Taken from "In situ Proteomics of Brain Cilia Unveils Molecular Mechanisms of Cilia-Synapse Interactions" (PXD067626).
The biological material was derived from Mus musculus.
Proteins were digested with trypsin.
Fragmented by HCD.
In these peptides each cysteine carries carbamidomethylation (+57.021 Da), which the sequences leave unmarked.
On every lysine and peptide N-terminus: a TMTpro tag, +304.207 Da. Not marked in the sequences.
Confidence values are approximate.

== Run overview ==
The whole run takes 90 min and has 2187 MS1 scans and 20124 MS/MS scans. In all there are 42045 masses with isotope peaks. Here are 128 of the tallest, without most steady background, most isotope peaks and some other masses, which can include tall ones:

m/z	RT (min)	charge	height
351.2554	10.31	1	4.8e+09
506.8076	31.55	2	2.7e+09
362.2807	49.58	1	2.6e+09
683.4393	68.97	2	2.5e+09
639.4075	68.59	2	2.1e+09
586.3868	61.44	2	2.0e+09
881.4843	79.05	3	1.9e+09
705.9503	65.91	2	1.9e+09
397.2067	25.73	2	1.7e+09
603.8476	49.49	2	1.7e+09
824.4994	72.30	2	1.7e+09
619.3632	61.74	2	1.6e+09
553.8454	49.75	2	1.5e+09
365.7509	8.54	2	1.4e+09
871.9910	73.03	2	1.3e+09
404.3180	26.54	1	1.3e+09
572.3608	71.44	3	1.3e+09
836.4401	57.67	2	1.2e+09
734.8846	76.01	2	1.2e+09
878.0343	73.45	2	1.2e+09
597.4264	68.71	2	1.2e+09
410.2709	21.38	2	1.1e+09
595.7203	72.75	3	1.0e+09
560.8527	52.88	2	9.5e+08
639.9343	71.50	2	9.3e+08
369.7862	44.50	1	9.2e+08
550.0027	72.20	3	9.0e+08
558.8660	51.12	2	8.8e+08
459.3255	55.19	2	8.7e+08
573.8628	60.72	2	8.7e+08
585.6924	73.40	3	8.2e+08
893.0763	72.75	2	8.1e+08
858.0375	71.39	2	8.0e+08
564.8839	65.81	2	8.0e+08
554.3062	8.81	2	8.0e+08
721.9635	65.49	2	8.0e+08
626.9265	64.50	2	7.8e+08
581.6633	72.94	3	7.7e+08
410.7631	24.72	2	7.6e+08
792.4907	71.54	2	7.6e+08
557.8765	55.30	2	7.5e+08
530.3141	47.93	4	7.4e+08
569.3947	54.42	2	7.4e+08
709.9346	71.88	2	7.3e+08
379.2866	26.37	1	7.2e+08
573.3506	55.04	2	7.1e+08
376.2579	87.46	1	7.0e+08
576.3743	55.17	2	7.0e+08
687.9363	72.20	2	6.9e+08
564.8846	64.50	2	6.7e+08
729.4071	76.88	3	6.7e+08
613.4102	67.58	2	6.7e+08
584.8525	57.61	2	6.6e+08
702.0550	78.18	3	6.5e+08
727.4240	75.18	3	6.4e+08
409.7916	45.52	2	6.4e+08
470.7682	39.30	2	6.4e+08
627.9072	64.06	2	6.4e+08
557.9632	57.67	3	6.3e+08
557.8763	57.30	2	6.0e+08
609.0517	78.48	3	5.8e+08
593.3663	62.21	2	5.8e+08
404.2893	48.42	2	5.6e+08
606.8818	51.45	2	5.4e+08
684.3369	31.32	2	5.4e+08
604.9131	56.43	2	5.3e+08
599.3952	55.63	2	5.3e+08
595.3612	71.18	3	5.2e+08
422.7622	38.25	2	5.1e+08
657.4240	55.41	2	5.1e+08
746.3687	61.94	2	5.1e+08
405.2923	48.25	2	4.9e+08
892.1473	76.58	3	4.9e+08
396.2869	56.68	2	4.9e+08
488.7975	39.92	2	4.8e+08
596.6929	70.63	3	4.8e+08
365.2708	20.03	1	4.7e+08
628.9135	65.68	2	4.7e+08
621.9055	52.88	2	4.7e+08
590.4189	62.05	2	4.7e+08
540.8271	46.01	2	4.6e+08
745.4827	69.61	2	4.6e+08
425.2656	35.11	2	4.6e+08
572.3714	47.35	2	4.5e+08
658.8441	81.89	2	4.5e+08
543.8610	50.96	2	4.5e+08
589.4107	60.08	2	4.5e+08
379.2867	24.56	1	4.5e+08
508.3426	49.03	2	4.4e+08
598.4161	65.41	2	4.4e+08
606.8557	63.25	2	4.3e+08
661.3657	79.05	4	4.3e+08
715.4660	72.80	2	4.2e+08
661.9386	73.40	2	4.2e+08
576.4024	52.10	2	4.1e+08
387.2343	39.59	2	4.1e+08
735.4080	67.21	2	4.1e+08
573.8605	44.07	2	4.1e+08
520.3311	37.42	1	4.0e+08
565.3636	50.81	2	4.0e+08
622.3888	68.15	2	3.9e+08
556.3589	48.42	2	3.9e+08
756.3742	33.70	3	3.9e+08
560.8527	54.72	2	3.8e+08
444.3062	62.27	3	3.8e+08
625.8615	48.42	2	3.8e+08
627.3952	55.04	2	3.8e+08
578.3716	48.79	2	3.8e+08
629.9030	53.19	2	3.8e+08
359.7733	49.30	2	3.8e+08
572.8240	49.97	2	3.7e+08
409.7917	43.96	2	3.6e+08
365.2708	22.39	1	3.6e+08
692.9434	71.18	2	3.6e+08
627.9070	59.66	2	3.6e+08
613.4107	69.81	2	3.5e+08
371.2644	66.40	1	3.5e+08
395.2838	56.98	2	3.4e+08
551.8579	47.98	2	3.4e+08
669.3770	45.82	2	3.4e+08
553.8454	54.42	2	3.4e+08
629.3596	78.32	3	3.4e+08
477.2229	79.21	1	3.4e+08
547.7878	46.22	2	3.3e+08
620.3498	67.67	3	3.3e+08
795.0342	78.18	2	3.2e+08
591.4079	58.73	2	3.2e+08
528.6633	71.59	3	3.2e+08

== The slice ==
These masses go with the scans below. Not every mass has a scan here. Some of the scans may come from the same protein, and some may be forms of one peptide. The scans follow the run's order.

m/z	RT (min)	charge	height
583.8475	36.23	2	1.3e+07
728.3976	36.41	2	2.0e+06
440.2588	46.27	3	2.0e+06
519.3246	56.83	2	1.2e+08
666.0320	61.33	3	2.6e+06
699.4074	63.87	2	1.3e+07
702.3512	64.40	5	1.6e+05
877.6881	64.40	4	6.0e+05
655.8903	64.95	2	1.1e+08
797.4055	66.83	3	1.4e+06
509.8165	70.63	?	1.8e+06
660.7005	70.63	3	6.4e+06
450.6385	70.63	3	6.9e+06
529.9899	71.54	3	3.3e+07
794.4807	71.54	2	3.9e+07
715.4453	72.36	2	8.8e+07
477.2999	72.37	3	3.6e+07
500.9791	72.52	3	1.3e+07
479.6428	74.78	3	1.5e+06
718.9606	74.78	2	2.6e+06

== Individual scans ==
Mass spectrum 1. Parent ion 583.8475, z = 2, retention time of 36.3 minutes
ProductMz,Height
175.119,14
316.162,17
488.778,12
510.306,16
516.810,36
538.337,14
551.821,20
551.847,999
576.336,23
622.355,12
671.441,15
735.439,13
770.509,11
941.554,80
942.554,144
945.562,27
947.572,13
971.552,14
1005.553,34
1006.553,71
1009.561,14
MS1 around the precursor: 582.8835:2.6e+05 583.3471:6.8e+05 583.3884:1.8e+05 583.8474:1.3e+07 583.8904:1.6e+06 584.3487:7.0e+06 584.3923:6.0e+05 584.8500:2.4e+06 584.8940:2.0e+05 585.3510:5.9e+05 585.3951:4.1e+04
Best match: GM(ox)LLVTGR
Confidence: 90%
Peak assignments: y1 at 175.119, y3-17 at 316.162, precursor-64^2 at 551.847, b3 at 622.355, b4-64 at 671.441, b4 at 735.439, b5-64 at 770.509

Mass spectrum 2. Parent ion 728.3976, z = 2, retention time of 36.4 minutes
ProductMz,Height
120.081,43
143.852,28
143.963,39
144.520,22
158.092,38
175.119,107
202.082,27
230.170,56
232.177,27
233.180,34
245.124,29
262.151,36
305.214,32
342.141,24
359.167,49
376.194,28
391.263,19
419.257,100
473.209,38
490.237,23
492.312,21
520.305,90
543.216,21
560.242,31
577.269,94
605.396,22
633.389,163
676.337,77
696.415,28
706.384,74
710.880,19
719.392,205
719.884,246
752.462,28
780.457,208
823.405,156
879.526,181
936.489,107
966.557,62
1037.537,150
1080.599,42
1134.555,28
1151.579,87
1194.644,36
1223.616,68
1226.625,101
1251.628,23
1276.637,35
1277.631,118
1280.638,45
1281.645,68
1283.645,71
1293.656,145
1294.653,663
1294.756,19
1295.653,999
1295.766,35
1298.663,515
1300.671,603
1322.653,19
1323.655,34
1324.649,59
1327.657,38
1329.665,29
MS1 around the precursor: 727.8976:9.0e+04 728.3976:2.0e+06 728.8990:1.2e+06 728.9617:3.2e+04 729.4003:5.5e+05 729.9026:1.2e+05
Best match: NTLFVSNNSR
Confidence: 99%
Peak assignments: imm. F at 120.081, y1-17 at 158.092, y1 at 175.119, y2-17 at 245.124, y2 at 262.151, whole tag at 305.214, y3-17 at 359.167, y3 at 376.194, a1 at 391.263, b1 at 419.257, y4-17 at 473.209, y4 at 490.237, a2 at 492.312, b2 at 520.305, y5-17 at 560.242, y5 at 577.269, a3 at 605.396, b3 at 633.389, y6 at 676.337, precursor-18^2 at 719.392, precursor-17^2 at 719.884, a4 at 752.462, b4 at 780.457, y7 at 823.405, b5 at 879.526, y8 at 936.489, b6 at 966.557, y9 at 1037.537, b7 at 1080.599, b8 at 1194.644

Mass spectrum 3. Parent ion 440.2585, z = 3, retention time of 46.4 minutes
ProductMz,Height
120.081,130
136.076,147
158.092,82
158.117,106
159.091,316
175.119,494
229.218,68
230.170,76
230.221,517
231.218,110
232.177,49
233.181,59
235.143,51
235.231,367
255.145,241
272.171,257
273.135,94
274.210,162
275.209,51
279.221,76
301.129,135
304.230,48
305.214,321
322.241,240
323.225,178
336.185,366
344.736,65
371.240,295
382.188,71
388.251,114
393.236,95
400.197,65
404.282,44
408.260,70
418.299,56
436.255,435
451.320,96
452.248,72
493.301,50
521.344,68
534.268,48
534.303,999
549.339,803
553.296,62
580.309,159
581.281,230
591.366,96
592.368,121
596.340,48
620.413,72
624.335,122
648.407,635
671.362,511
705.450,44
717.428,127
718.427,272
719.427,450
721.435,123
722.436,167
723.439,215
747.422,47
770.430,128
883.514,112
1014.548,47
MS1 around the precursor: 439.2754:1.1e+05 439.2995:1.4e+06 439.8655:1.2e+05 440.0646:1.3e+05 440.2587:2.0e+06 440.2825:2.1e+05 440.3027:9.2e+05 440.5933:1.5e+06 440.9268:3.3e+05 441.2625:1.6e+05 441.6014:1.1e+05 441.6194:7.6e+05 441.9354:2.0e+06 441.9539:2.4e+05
Best match: MLVHYVPR
Confidence: 99%
Peak assignments: imm. Y at 136.076, y1-17 at 158.092, y1 at 175.119, y2-17 at 255.145, y2 at 272.171, HY-28 internal at 273.135, HY internal at 301.129, whole tag at 305.214, y5^2 at 336.185, y3 at 371.240, b4^2 at 393.236, VHY internal at 400.197, a1 at 408.260, b1 at 436.255, a2 at 521.344, y4 at 534.303, b2 at 549.339, a3 at 620.413, b3 at 648.407, y5 at 671.362, y6 at 770.430, y7 at 883.514

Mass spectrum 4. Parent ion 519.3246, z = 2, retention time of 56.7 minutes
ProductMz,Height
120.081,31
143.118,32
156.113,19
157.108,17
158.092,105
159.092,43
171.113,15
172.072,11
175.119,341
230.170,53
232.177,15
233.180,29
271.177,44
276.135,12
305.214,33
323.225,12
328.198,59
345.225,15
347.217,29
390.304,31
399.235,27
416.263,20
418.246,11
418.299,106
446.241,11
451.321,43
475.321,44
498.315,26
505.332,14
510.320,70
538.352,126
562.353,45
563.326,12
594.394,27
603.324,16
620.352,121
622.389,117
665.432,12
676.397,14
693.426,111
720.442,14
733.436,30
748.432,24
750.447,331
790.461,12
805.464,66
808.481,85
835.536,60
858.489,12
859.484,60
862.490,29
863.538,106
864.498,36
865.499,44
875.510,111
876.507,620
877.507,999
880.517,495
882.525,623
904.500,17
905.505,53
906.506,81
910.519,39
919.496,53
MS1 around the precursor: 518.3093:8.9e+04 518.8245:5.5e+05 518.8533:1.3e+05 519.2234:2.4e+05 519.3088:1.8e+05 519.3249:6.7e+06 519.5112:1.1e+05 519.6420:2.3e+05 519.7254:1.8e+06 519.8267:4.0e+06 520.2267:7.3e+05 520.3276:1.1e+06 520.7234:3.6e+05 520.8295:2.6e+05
Best match: LGFAGLR
Confidence: 98%
Peak assignments: imm. F at 120.081, y1-18 at 157.108, y1-17 at 158.092, y1 at 175.119, y2-17 at 271.177, GFA internal at 276.135, whole tag at 305.214, y3-17 at 328.198, y3 at 345.225, a1 at 390.304, y4-17 at 399.235, y4 at 416.263, b1 at 418.299, b2 at 475.321, precursor-18^2 at 510.320, y5 at 563.326, a3 at 594.394, y6-17 at 603.324, y6 at 620.352, b3 at 622.389, a4 at 665.432, b4 at 693.426, b5 at 750.447, a6 at 835.536, b6 at 863.538

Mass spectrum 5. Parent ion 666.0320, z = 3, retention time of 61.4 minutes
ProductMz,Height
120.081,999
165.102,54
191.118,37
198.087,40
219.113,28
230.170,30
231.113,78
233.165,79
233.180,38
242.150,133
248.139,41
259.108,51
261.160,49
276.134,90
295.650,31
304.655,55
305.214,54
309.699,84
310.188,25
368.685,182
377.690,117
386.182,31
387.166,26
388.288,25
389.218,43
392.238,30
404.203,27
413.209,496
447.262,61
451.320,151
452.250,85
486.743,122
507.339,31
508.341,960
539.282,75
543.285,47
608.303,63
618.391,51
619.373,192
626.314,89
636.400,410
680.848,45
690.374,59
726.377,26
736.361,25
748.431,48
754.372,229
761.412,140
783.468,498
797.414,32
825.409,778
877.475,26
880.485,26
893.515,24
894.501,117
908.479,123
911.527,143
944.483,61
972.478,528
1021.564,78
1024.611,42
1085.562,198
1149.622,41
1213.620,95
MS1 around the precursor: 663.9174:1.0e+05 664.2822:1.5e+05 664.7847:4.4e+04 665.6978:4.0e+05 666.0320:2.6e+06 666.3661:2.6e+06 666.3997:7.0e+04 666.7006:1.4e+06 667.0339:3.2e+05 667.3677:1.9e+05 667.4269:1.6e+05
Best match: M(ox)SSQAFLQFQGK
Confidence: 99%
Peak assignments: imm. F at 120.081, AF-28 internal at 191.118, AF internal at 219.113, FL-28 internal at 233.165, LQ internal at 242.150, QF-28 internal at 248.139, FL internal at 261.160, QF internal at 276.134, whole tag at 305.214, y3-17^2 at 310.188, FLQ internal at 389.218, y4^2 at 392.238, y1 at 451.320, b1 at 452.250, y2 at 508.341, b2 at 539.282, b3-18 at 608.303, y3-18 at 618.391, y3-17 at 619.373, b3 at 626.314, y3 at 636.400, b4-64 at 690.374, a4 at 726.377, b4-18 at 736.361, b4 at 754.372, b5-64 at 761.412, y4 at 783.468, a5 at 797.414, b5 at 825.409, y5-17 at 894.501, b6-64 at 908.479, y5 at 911.527, a6 at 944.483, b6 at 972.478, b7-64 at 1021.564, y6 at 1024.611, b7 at 1085.562, b8-64 at 1149.622, b8 at 1213.620

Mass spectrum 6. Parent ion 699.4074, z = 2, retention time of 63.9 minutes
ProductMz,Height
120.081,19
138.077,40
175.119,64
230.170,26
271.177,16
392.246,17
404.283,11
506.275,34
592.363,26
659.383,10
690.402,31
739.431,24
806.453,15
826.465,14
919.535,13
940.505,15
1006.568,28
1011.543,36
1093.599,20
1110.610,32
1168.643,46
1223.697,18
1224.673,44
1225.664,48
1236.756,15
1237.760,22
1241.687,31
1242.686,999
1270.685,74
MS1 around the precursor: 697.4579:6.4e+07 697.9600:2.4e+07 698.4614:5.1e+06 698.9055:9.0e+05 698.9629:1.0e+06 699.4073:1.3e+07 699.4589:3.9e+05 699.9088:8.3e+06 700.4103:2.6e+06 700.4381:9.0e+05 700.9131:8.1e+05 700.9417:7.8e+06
Best match: SSLFSNAVLR
Confidence: 99%
Peak assignments: imm. F at 120.081, y1 at 175.119, y2-17 at 271.177, b1 at 392.246, b3 at 592.363, y6 at 659.383, precursor-18^2 at 690.402, b4 at 739.431, y7 at 806.453, b5 at 826.465, y8 at 919.535, b6 at 940.505, y9 at 1006.568, b7 at 1011.543, b8 at 1110.610, b9 at 1223.697

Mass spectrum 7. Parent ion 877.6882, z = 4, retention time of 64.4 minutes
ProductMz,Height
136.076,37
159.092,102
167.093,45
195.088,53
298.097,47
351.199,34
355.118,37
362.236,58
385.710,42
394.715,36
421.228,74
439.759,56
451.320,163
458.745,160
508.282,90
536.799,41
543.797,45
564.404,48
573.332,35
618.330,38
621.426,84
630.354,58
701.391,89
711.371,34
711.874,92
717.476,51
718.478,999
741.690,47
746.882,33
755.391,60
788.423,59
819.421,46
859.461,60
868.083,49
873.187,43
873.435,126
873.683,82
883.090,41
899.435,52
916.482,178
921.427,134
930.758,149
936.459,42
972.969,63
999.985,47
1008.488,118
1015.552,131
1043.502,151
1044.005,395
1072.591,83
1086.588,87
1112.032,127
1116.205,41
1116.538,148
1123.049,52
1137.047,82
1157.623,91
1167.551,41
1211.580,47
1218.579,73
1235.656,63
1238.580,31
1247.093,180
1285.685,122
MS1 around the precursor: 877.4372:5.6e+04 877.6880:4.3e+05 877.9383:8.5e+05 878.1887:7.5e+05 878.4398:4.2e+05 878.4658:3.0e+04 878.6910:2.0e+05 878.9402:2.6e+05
Best match: GPNGASAGVAAQHSQCFAAWYGHCPGLK
Confidence: 99%
Peak assignments: imm. Y at 136.076, imm. W at 159.092, GH-28 internal at 167.093, GH internal at 195.088, HC internal at 298.097, GHC internal at 355.118, b1 at 362.236, y5^2 at 439.759, y1 at 451.320, y7^2 at 536.799, y2 at 564.404, b3 at 573.332, y8^2 at 618.330, y3 at 621.426, b4 at 630.354, b5 at 701.391, y9^2 at 711.371, b13^2 at 711.874, y4 at 718.478, y16^3 at 741.690, y10^2 at 746.882, b14^2 at 755.391, b6 at 788.423, b15^2 at 819.421, b7 at 859.461, precursor-18^4 at 873.187, precursor-17^4 at 873.435, precursor-17^4 iso1 at 873.683, b16^2 at 899.435, b8 at 916.482, b24^3 at 930.758, y23^3 at 936.459, b17^2 at 972.969, y14^2 at 999.985, b18^2 at 1008.488, b9 at 1015.552, y15^2 at 1043.502, b19^2 at 1044.005, y7 at 1072.591, b10 at 1086.588, y16^2 at 1112.032, b20^2 at 1137.047, b11 at 1157.623, y17-17^2 at 1167.551, y18^2 at 1211.580, b21^2 at 1218.579, y8 at 1235.656, b22-17^2 at 1238.580, b22^2 at 1247.093, b12 at 1285.685

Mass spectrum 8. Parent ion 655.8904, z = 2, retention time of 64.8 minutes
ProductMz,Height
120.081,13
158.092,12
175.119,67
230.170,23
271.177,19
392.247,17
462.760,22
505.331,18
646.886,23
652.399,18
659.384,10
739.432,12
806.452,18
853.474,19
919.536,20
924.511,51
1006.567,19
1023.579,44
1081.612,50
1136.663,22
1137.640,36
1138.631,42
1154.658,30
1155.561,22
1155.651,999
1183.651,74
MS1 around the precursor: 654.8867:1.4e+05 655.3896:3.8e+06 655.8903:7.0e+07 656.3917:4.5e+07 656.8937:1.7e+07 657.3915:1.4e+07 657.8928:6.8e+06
Compared with scan 6, this peptide measures about 87.03 Da lighter. Shared peaks include scan 6's b1, y1, y6, y7 and y8. Moved by the same mass: that scan's b3 to 505.331 (b2 here), b4 to 652.399 (b3 here), b5 to 739.432 (b4 here), b6 to 853.474 (b5 here), b7 to 924.511 (b6 here).
Best match: SLFSNAVLR
Confidence: 99%
Peak assignments: imm. F at 120.081, y1-17 at 158.092, y1 at 175.119, y2-17 at 271.177, b1 at 392.247, b2 at 505.331, precursor-18^2 at 646.886, b3 at 652.399, y6 at 659.384, b4 at 739.432, y7 at 806.452, b5 at 853.474, y8 at 919.536, b6 at 924.511, b7 at 1023.579, b8 at 1136.663

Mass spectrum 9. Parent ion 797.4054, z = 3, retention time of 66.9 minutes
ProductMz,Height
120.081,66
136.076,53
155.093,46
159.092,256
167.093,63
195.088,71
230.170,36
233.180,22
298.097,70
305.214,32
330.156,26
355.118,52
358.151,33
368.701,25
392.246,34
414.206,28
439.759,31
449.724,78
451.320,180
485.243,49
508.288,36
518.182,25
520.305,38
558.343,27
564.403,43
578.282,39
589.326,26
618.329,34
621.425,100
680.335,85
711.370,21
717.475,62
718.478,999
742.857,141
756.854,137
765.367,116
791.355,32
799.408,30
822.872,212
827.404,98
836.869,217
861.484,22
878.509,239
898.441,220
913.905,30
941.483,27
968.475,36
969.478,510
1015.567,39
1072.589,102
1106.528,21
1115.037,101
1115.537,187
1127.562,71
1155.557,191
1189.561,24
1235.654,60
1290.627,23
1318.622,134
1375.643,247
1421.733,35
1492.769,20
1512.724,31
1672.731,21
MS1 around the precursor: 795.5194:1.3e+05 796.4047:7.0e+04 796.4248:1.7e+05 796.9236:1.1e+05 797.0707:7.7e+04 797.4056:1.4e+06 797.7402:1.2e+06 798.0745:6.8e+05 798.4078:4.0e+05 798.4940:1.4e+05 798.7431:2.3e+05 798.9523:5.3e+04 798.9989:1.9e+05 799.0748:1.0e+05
Compared with scan 7, the neutral mass is about 1117.53 Da lighter. The peaks in common include that scan's y2, y3, y4, y5^2, y7, y8, y8^2 and y9^2.
Best match: SQCFAAWYGHCPGLK
Confidence: 99%
Peak assignments: imm. F at 120.081, imm. Y at 136.076, imm. W at 159.092, GH-28 internal at 167.093, GH internal at 195.088, HC internal at 298.097, whole tag at 305.214, GHC internal at 355.118, YGH internal at 358.151, b1 at 392.246, y5^2 at 439.759, y1 at 451.320, y6^2 at 508.288, YGHC internal at 518.182, b2 at 520.305, y2 at 564.403, y8^2 at 618.329, y3 at 621.425, b3 at 680.335, y9^2 at 711.370, y4 at 718.478, b10^2 at 756.854, a4 at 799.408, b4 at 827.404, b11^2 at 836.869, y5-17 at 861.484, y5 at 878.509, b5 at 898.441, b13^2 at 913.905, a6 at 941.483, b6 at 969.478, y6 at 1015.567, y7 at 1072.589, a7 at 1127.562, b7 at 1155.557, y8 at 1235.654, a8 at 1290.627, b8 at 1318.622, b9 at 1375.643, y9 at 1421.733, y10 at 1492.769, b11 at 1672.731

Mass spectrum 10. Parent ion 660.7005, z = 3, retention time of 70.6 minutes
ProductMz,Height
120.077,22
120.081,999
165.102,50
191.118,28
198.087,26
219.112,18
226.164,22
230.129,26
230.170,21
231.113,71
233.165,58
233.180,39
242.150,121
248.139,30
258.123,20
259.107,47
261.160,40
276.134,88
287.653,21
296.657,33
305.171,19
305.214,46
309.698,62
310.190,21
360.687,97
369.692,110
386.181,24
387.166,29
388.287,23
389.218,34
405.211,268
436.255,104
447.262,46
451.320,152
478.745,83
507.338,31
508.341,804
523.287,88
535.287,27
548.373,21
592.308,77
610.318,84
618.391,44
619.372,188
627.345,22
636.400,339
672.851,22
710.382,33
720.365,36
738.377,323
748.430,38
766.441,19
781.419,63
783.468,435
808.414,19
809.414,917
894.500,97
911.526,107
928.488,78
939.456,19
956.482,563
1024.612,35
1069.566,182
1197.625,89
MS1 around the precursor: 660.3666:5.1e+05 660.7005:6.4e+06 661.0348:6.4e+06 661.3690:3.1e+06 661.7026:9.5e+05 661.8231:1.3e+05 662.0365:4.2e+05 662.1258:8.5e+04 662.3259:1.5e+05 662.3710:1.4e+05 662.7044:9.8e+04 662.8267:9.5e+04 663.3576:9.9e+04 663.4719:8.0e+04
Compared with scan 5, the neutral mass is about 15.99 Da lighter. Shared peaks include that scan's y1, y2, y3, y4, y5 and y6. Shifted by that mass: scan 5's b1 to 436.255, b2 to 523.287, b3 to 610.318, b4 to 738.377, b5 to 809.414.
Best match: MSSQAFLQFQGK
Confidence: 99%
Peak assignments: imm. F at 120.081, AF-28 internal at 191.118, AF internal at 219.112, y1^2 at 226.164, FL-28 internal at 233.165, LQ internal at 242.150, QF-28 internal at 248.139, FL internal at 261.160, QF internal at 276.134, whole tag at 305.214, y3-17^2 at 310.190, FLQ internal at 389.218, b1 at 436.255, y1 at 451.320, y2 at 508.341, b2 at 523.287, b3-18 at 592.308, b3 at 610.318, y3-18 at 618.391, y3-17 at 619.372, y3 at 636.400, a4 at 710.382, b4-18 at 720.365, b4 at 738.377, y4-17 at 766.441, a5 at 781.419, y4 at 783.468, b5 at 809.414, y5-17 at 894.500, y5 at 911.526, a6 at 928.488, b6-17 at 939.456, b6 at 956.482, y6 at 1024.612, b7 at 1069.566, b8 at 1197.625

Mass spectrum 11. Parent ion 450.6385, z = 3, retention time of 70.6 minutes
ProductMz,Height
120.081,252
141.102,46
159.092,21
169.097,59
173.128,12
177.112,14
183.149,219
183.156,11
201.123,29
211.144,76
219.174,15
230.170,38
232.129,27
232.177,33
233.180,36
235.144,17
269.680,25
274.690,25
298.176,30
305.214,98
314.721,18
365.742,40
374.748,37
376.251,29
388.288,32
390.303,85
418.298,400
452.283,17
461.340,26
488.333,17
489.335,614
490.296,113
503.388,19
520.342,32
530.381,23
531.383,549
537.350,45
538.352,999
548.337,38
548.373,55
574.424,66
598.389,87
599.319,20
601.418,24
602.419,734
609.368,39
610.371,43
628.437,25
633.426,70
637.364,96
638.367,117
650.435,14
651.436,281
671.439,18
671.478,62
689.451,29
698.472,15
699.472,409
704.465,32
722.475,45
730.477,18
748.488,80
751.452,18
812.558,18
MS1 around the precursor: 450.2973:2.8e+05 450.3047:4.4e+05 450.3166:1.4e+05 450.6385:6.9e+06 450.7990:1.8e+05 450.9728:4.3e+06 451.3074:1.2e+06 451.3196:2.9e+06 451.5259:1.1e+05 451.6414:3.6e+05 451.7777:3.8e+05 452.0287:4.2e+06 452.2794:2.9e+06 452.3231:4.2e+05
Best match: ILPALSK
Confidence: 80%
Alternative assignments: LLPAISK (prob. 10%)
Peak assignments for the leading candidate: PA-28 internal at 141.102, PA internal at 169.097, LS-28 internal at 173.128, LP-28 internal at 183.149, LS internal at 201.123, LP internal at 211.144, y2^2 at 269.680, whole tag at 305.214, a1 at 390.303, b1 at 418.298, a2 at 503.388, y2-18 at 520.342, b2 at 531.383, y2 at 538.352, b3 at 628.437, y3-18 at 633.426, y3 at 651.436, a4 at 671.478, b4 at 699.472, y4-18 at 704.465, y4 at 722.475, b5 at 812.558

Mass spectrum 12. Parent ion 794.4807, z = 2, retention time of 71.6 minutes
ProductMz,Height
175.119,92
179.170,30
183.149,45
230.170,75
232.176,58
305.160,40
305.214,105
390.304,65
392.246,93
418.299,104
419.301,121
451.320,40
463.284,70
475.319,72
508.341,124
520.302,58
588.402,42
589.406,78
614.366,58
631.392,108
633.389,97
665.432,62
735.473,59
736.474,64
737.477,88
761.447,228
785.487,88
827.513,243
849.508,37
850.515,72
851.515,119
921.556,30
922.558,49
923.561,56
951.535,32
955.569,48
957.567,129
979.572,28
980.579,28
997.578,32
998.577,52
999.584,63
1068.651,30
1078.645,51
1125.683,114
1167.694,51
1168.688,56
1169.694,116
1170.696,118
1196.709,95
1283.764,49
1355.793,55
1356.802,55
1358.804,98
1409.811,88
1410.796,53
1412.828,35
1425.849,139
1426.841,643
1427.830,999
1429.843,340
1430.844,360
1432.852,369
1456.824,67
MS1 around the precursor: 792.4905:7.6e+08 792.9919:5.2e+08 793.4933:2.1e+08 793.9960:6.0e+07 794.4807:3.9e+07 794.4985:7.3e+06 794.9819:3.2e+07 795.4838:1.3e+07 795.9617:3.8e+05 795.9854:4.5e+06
Best match: SAGLQPVPIVFR
Confidence: 99%
Peak assignments: y1 at 175.119, y2-17 at 305.160, whole tag at 305.214, b1 at 392.246, b2 at 463.284, b3 at 520.302, y5-17 at 614.366, y5 at 631.392, b4 at 633.389, b5 at 761.447, y7 at 827.513, y8 at 955.569, b7 at 957.567, y9 at 1068.651, y10 at 1125.683, b9 at 1167.694, b9 iso1 at 1168.688, y11 at 1196.709

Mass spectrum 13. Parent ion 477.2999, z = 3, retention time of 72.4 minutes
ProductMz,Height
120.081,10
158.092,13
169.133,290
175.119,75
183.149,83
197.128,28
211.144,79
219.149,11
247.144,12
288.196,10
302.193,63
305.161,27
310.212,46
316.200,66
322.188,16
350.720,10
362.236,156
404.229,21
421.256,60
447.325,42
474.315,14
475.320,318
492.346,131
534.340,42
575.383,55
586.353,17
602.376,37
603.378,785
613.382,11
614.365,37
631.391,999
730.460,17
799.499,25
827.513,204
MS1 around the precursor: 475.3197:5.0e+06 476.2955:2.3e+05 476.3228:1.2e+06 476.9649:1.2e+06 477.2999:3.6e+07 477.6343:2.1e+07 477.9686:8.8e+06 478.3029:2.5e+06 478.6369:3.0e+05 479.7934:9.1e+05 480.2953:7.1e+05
Relative to scan 12, the neutral mass is about 158.07 Da lighter. Recurring here: that scan's y1, y5 and y7. Moved by the same mass: scan 12's b3 to 362.236 (b1 here), b4 to 475.320 (b2 here), b5 to 603.378 (b3 here), b7 to 799.499 (b5 here).
Best match: GLQPVPIVFR
Confidence: 99%
Peak assignments: imm. F at 120.081, y1-17 at 158.092, PV-28 internal at 169.133, y1 at 175.119, PI-28 internal at 183.149, PV internal at 197.128, PI internal at 211.144, VF-28 internal at 219.149, VF internal at 247.144, y2-17 at 305.161, VPI internal at 310.212, y5^2 at 316.200, y2 at 322.188, b1 at 362.236, y3-17 at 404.229, y3 at 421.256, a2 at 447.325, b2 at 475.320, y4 at 534.340, a3 at 575.383, b3-17 at 586.353, b3 at 603.378, y5-17 at 614.365, y5 at 631.391, y6 at 730.460, b5 at 799.499, y7 at 827.513

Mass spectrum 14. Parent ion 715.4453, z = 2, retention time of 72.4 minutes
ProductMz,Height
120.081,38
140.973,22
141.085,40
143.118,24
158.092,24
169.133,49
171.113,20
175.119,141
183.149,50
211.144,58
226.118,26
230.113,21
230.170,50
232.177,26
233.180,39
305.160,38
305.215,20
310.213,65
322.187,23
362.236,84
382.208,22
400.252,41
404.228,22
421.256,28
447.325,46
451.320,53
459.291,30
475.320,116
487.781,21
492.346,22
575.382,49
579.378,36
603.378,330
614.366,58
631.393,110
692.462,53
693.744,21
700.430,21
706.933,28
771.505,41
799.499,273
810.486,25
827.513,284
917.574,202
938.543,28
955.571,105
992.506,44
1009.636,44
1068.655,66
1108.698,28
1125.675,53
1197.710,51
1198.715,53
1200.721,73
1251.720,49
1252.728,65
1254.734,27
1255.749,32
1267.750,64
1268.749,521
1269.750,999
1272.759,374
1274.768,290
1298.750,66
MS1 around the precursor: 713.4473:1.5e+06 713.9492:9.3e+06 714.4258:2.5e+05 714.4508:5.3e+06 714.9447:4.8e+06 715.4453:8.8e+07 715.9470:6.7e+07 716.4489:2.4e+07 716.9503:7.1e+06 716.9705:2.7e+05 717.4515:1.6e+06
The same neutral mass as scan 13, at another charge and at about the same time. Shared peaks include scan 13's b2, b3, b5, y1, y2, y3, y5 and y7.
Best match: GLQPVPIVFR
Confidence: 99%
Peak assignments: imm. F at 120.081, y1-17 at 158.092, y1 at 175.119, y2-17 at 305.160, whole tag at 305.215, VPI internal at 310.213, y2 at 322.187, b1 at 362.236, y3-17 at 404.228, y3 at 421.256, a2 at 447.325, b2 at 475.320, a3 at 575.382, b3 at 603.378, y5-17 at 614.366, y5 at 631.393, b4 at 700.430, precursor-17^2 at 706.933, a5 at 771.505, b5 at 799.499, y7-17 at 810.486, y7 at 827.513, y8-17 at 938.543, y8 at 955.571, b7 at 1009.636, y9 at 1068.655, b8 at 1108.698

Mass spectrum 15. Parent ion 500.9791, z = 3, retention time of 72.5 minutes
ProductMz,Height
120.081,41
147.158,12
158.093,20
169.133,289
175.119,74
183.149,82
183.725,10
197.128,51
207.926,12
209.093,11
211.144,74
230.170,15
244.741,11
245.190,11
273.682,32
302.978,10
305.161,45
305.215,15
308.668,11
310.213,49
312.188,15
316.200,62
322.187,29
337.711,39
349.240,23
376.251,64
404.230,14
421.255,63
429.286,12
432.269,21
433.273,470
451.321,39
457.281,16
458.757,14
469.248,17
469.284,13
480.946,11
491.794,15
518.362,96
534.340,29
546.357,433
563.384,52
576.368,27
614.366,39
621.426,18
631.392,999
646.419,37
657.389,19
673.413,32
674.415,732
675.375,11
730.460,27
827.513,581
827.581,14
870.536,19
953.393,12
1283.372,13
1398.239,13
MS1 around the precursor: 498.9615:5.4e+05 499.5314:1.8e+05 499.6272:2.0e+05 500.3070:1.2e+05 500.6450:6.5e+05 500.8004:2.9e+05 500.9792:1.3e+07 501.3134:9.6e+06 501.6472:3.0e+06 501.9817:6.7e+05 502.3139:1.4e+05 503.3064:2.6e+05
Compared with scan 13, this peptide measures about 71.04 Da heavier. The peaks in common include scan 13's y1, y2, y3, y4, y5, y5^2, y6 and y7. Moved by the same mass: scan 13's b1 to 433.273 (b2 here), b2 to 546.357 (b3 here), b3 to 674.415 (b4 here), b5 to 870.536 (b6 here).
Best match: AGLQPVPIVFR
Confidence: 99%
Peak assignments: imm. F at 120.081, y1-17 at 158.093, PV-28 internal at 169.133, y1 at 175.119, PI-28 internal at 183.149, PV internal at 197.128, PI internal at 211.144, y2-17 at 305.161, whole tag at 305.215, VPI internal at 310.213, y5^2 at 316.200, y2 at 322.187, b1 at 376.251, y3-17 at 404.230, y3 at 421.255, b2 at 433.273, PIVF internal at 457.281, a3 at 518.362, y4 at 534.340, b3 at 546.357, y5-17 at 614.366, y5 at 631.392, a4 at 646.419, b4-17 at 657.389, b4 at 674.415, y6 at 730.460, y7 at 827.513, b6 at 870.536

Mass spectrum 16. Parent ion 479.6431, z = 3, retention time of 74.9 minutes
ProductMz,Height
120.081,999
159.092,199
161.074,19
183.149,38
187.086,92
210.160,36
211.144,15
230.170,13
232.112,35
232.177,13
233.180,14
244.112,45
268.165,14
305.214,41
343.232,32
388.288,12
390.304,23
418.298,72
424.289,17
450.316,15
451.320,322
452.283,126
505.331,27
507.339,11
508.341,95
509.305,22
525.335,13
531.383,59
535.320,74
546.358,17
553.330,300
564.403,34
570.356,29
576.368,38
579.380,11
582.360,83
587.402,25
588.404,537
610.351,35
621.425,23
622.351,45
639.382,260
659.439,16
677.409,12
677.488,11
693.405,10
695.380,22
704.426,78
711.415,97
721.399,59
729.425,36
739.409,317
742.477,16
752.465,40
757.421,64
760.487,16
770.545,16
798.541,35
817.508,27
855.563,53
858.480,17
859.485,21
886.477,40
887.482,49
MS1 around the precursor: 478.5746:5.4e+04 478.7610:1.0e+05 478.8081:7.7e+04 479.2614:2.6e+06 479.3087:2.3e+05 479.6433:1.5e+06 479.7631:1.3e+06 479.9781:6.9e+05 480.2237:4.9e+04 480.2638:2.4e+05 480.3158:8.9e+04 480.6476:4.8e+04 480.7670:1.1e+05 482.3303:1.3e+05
Best match: LLGPLGMK
Confidence: 99%
Peak assignments: LGP internal at 268.165, whole tag at 305.214, a1 at 390.304, b1 at 418.298, y1 at 451.320, b2 at 531.383, y2 at 582.360, b3 at 588.404, y3-17 at 622.351, y3 at 639.382, y4 at 752.465, a5 at 770.545, b5 at 798.541, b6 at 855.563

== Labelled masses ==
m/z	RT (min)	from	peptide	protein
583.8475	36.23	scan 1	GM(ox)LLVTGR	Agl
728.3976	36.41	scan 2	NTLFVSNNSR	Pdxp
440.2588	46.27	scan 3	MLVHYVPR	Ralgapa1
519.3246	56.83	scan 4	LGFAGLR	Pdxp
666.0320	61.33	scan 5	M(ox)SSQAFLQFQGK	Ralgapa1
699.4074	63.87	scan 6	SSLFSNAVLR	Gh1
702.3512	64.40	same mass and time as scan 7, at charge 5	GPNGASAGVAAQHSQCFAAWYGHCPGLK	Pdhb
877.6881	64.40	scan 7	GPNGASAGVAAQHSQCFAAWYGHCPGLK	Pdhb
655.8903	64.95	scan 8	SLFSNAVLR	Gh1
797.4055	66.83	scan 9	SQCFAAWYGHCPGLK	Pdhb
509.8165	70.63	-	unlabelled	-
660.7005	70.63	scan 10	MSSQAFLQFQGK	Ralgapa1
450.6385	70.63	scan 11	ILPALSK (I or L uncertain)	Slc9a1
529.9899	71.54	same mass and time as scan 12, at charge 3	SAGLQPVPIVFR	Pdhb
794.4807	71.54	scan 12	SAGLQPVPIVFR	Pdhb
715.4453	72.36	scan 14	GLQPVPIVFR	Pdhb
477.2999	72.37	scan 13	GLQPVPIVFR	Pdhb
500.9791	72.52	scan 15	AGLQPVPIVFR	Pdhb
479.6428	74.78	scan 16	LLGPLGMK	Agl
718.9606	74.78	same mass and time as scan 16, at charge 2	LLGPLGMK	Agl

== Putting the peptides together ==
- Scans 1 and 16: 2 peptides of Glycogen debranching enzyme (Agl, F8VPN4). These scans cover residues 1109-1116 and 1408-1415 of its 1532 residues.
- Scans 2 and 4: 2 peptides of Chronophin (Pdxp, P60487). These scans cover residues 53-62 and 75-81 of its 292 residues.
- Scans 3, 5 and 10: 2 peptides of Ral GTPase-activating protein subunit alpha-1 (Ralgapa1, Q6GYP7). These scans cover residues 595-606 and 1341-1348 of its 2035 residues.
- Scans 6 and 8: 2 peptides of Somatotropin (Gh1, P06880). These scans cover residues 33-42 of its 216 residues.
- Scans 7, 9, 12, 13, 14 and 15: 5 peptides of Pyruvate dehydrogenase E1 component subunit beta, mitochondrial (Pdhb, Q9D051). These scans cover residues 134-173 of its 359 residues.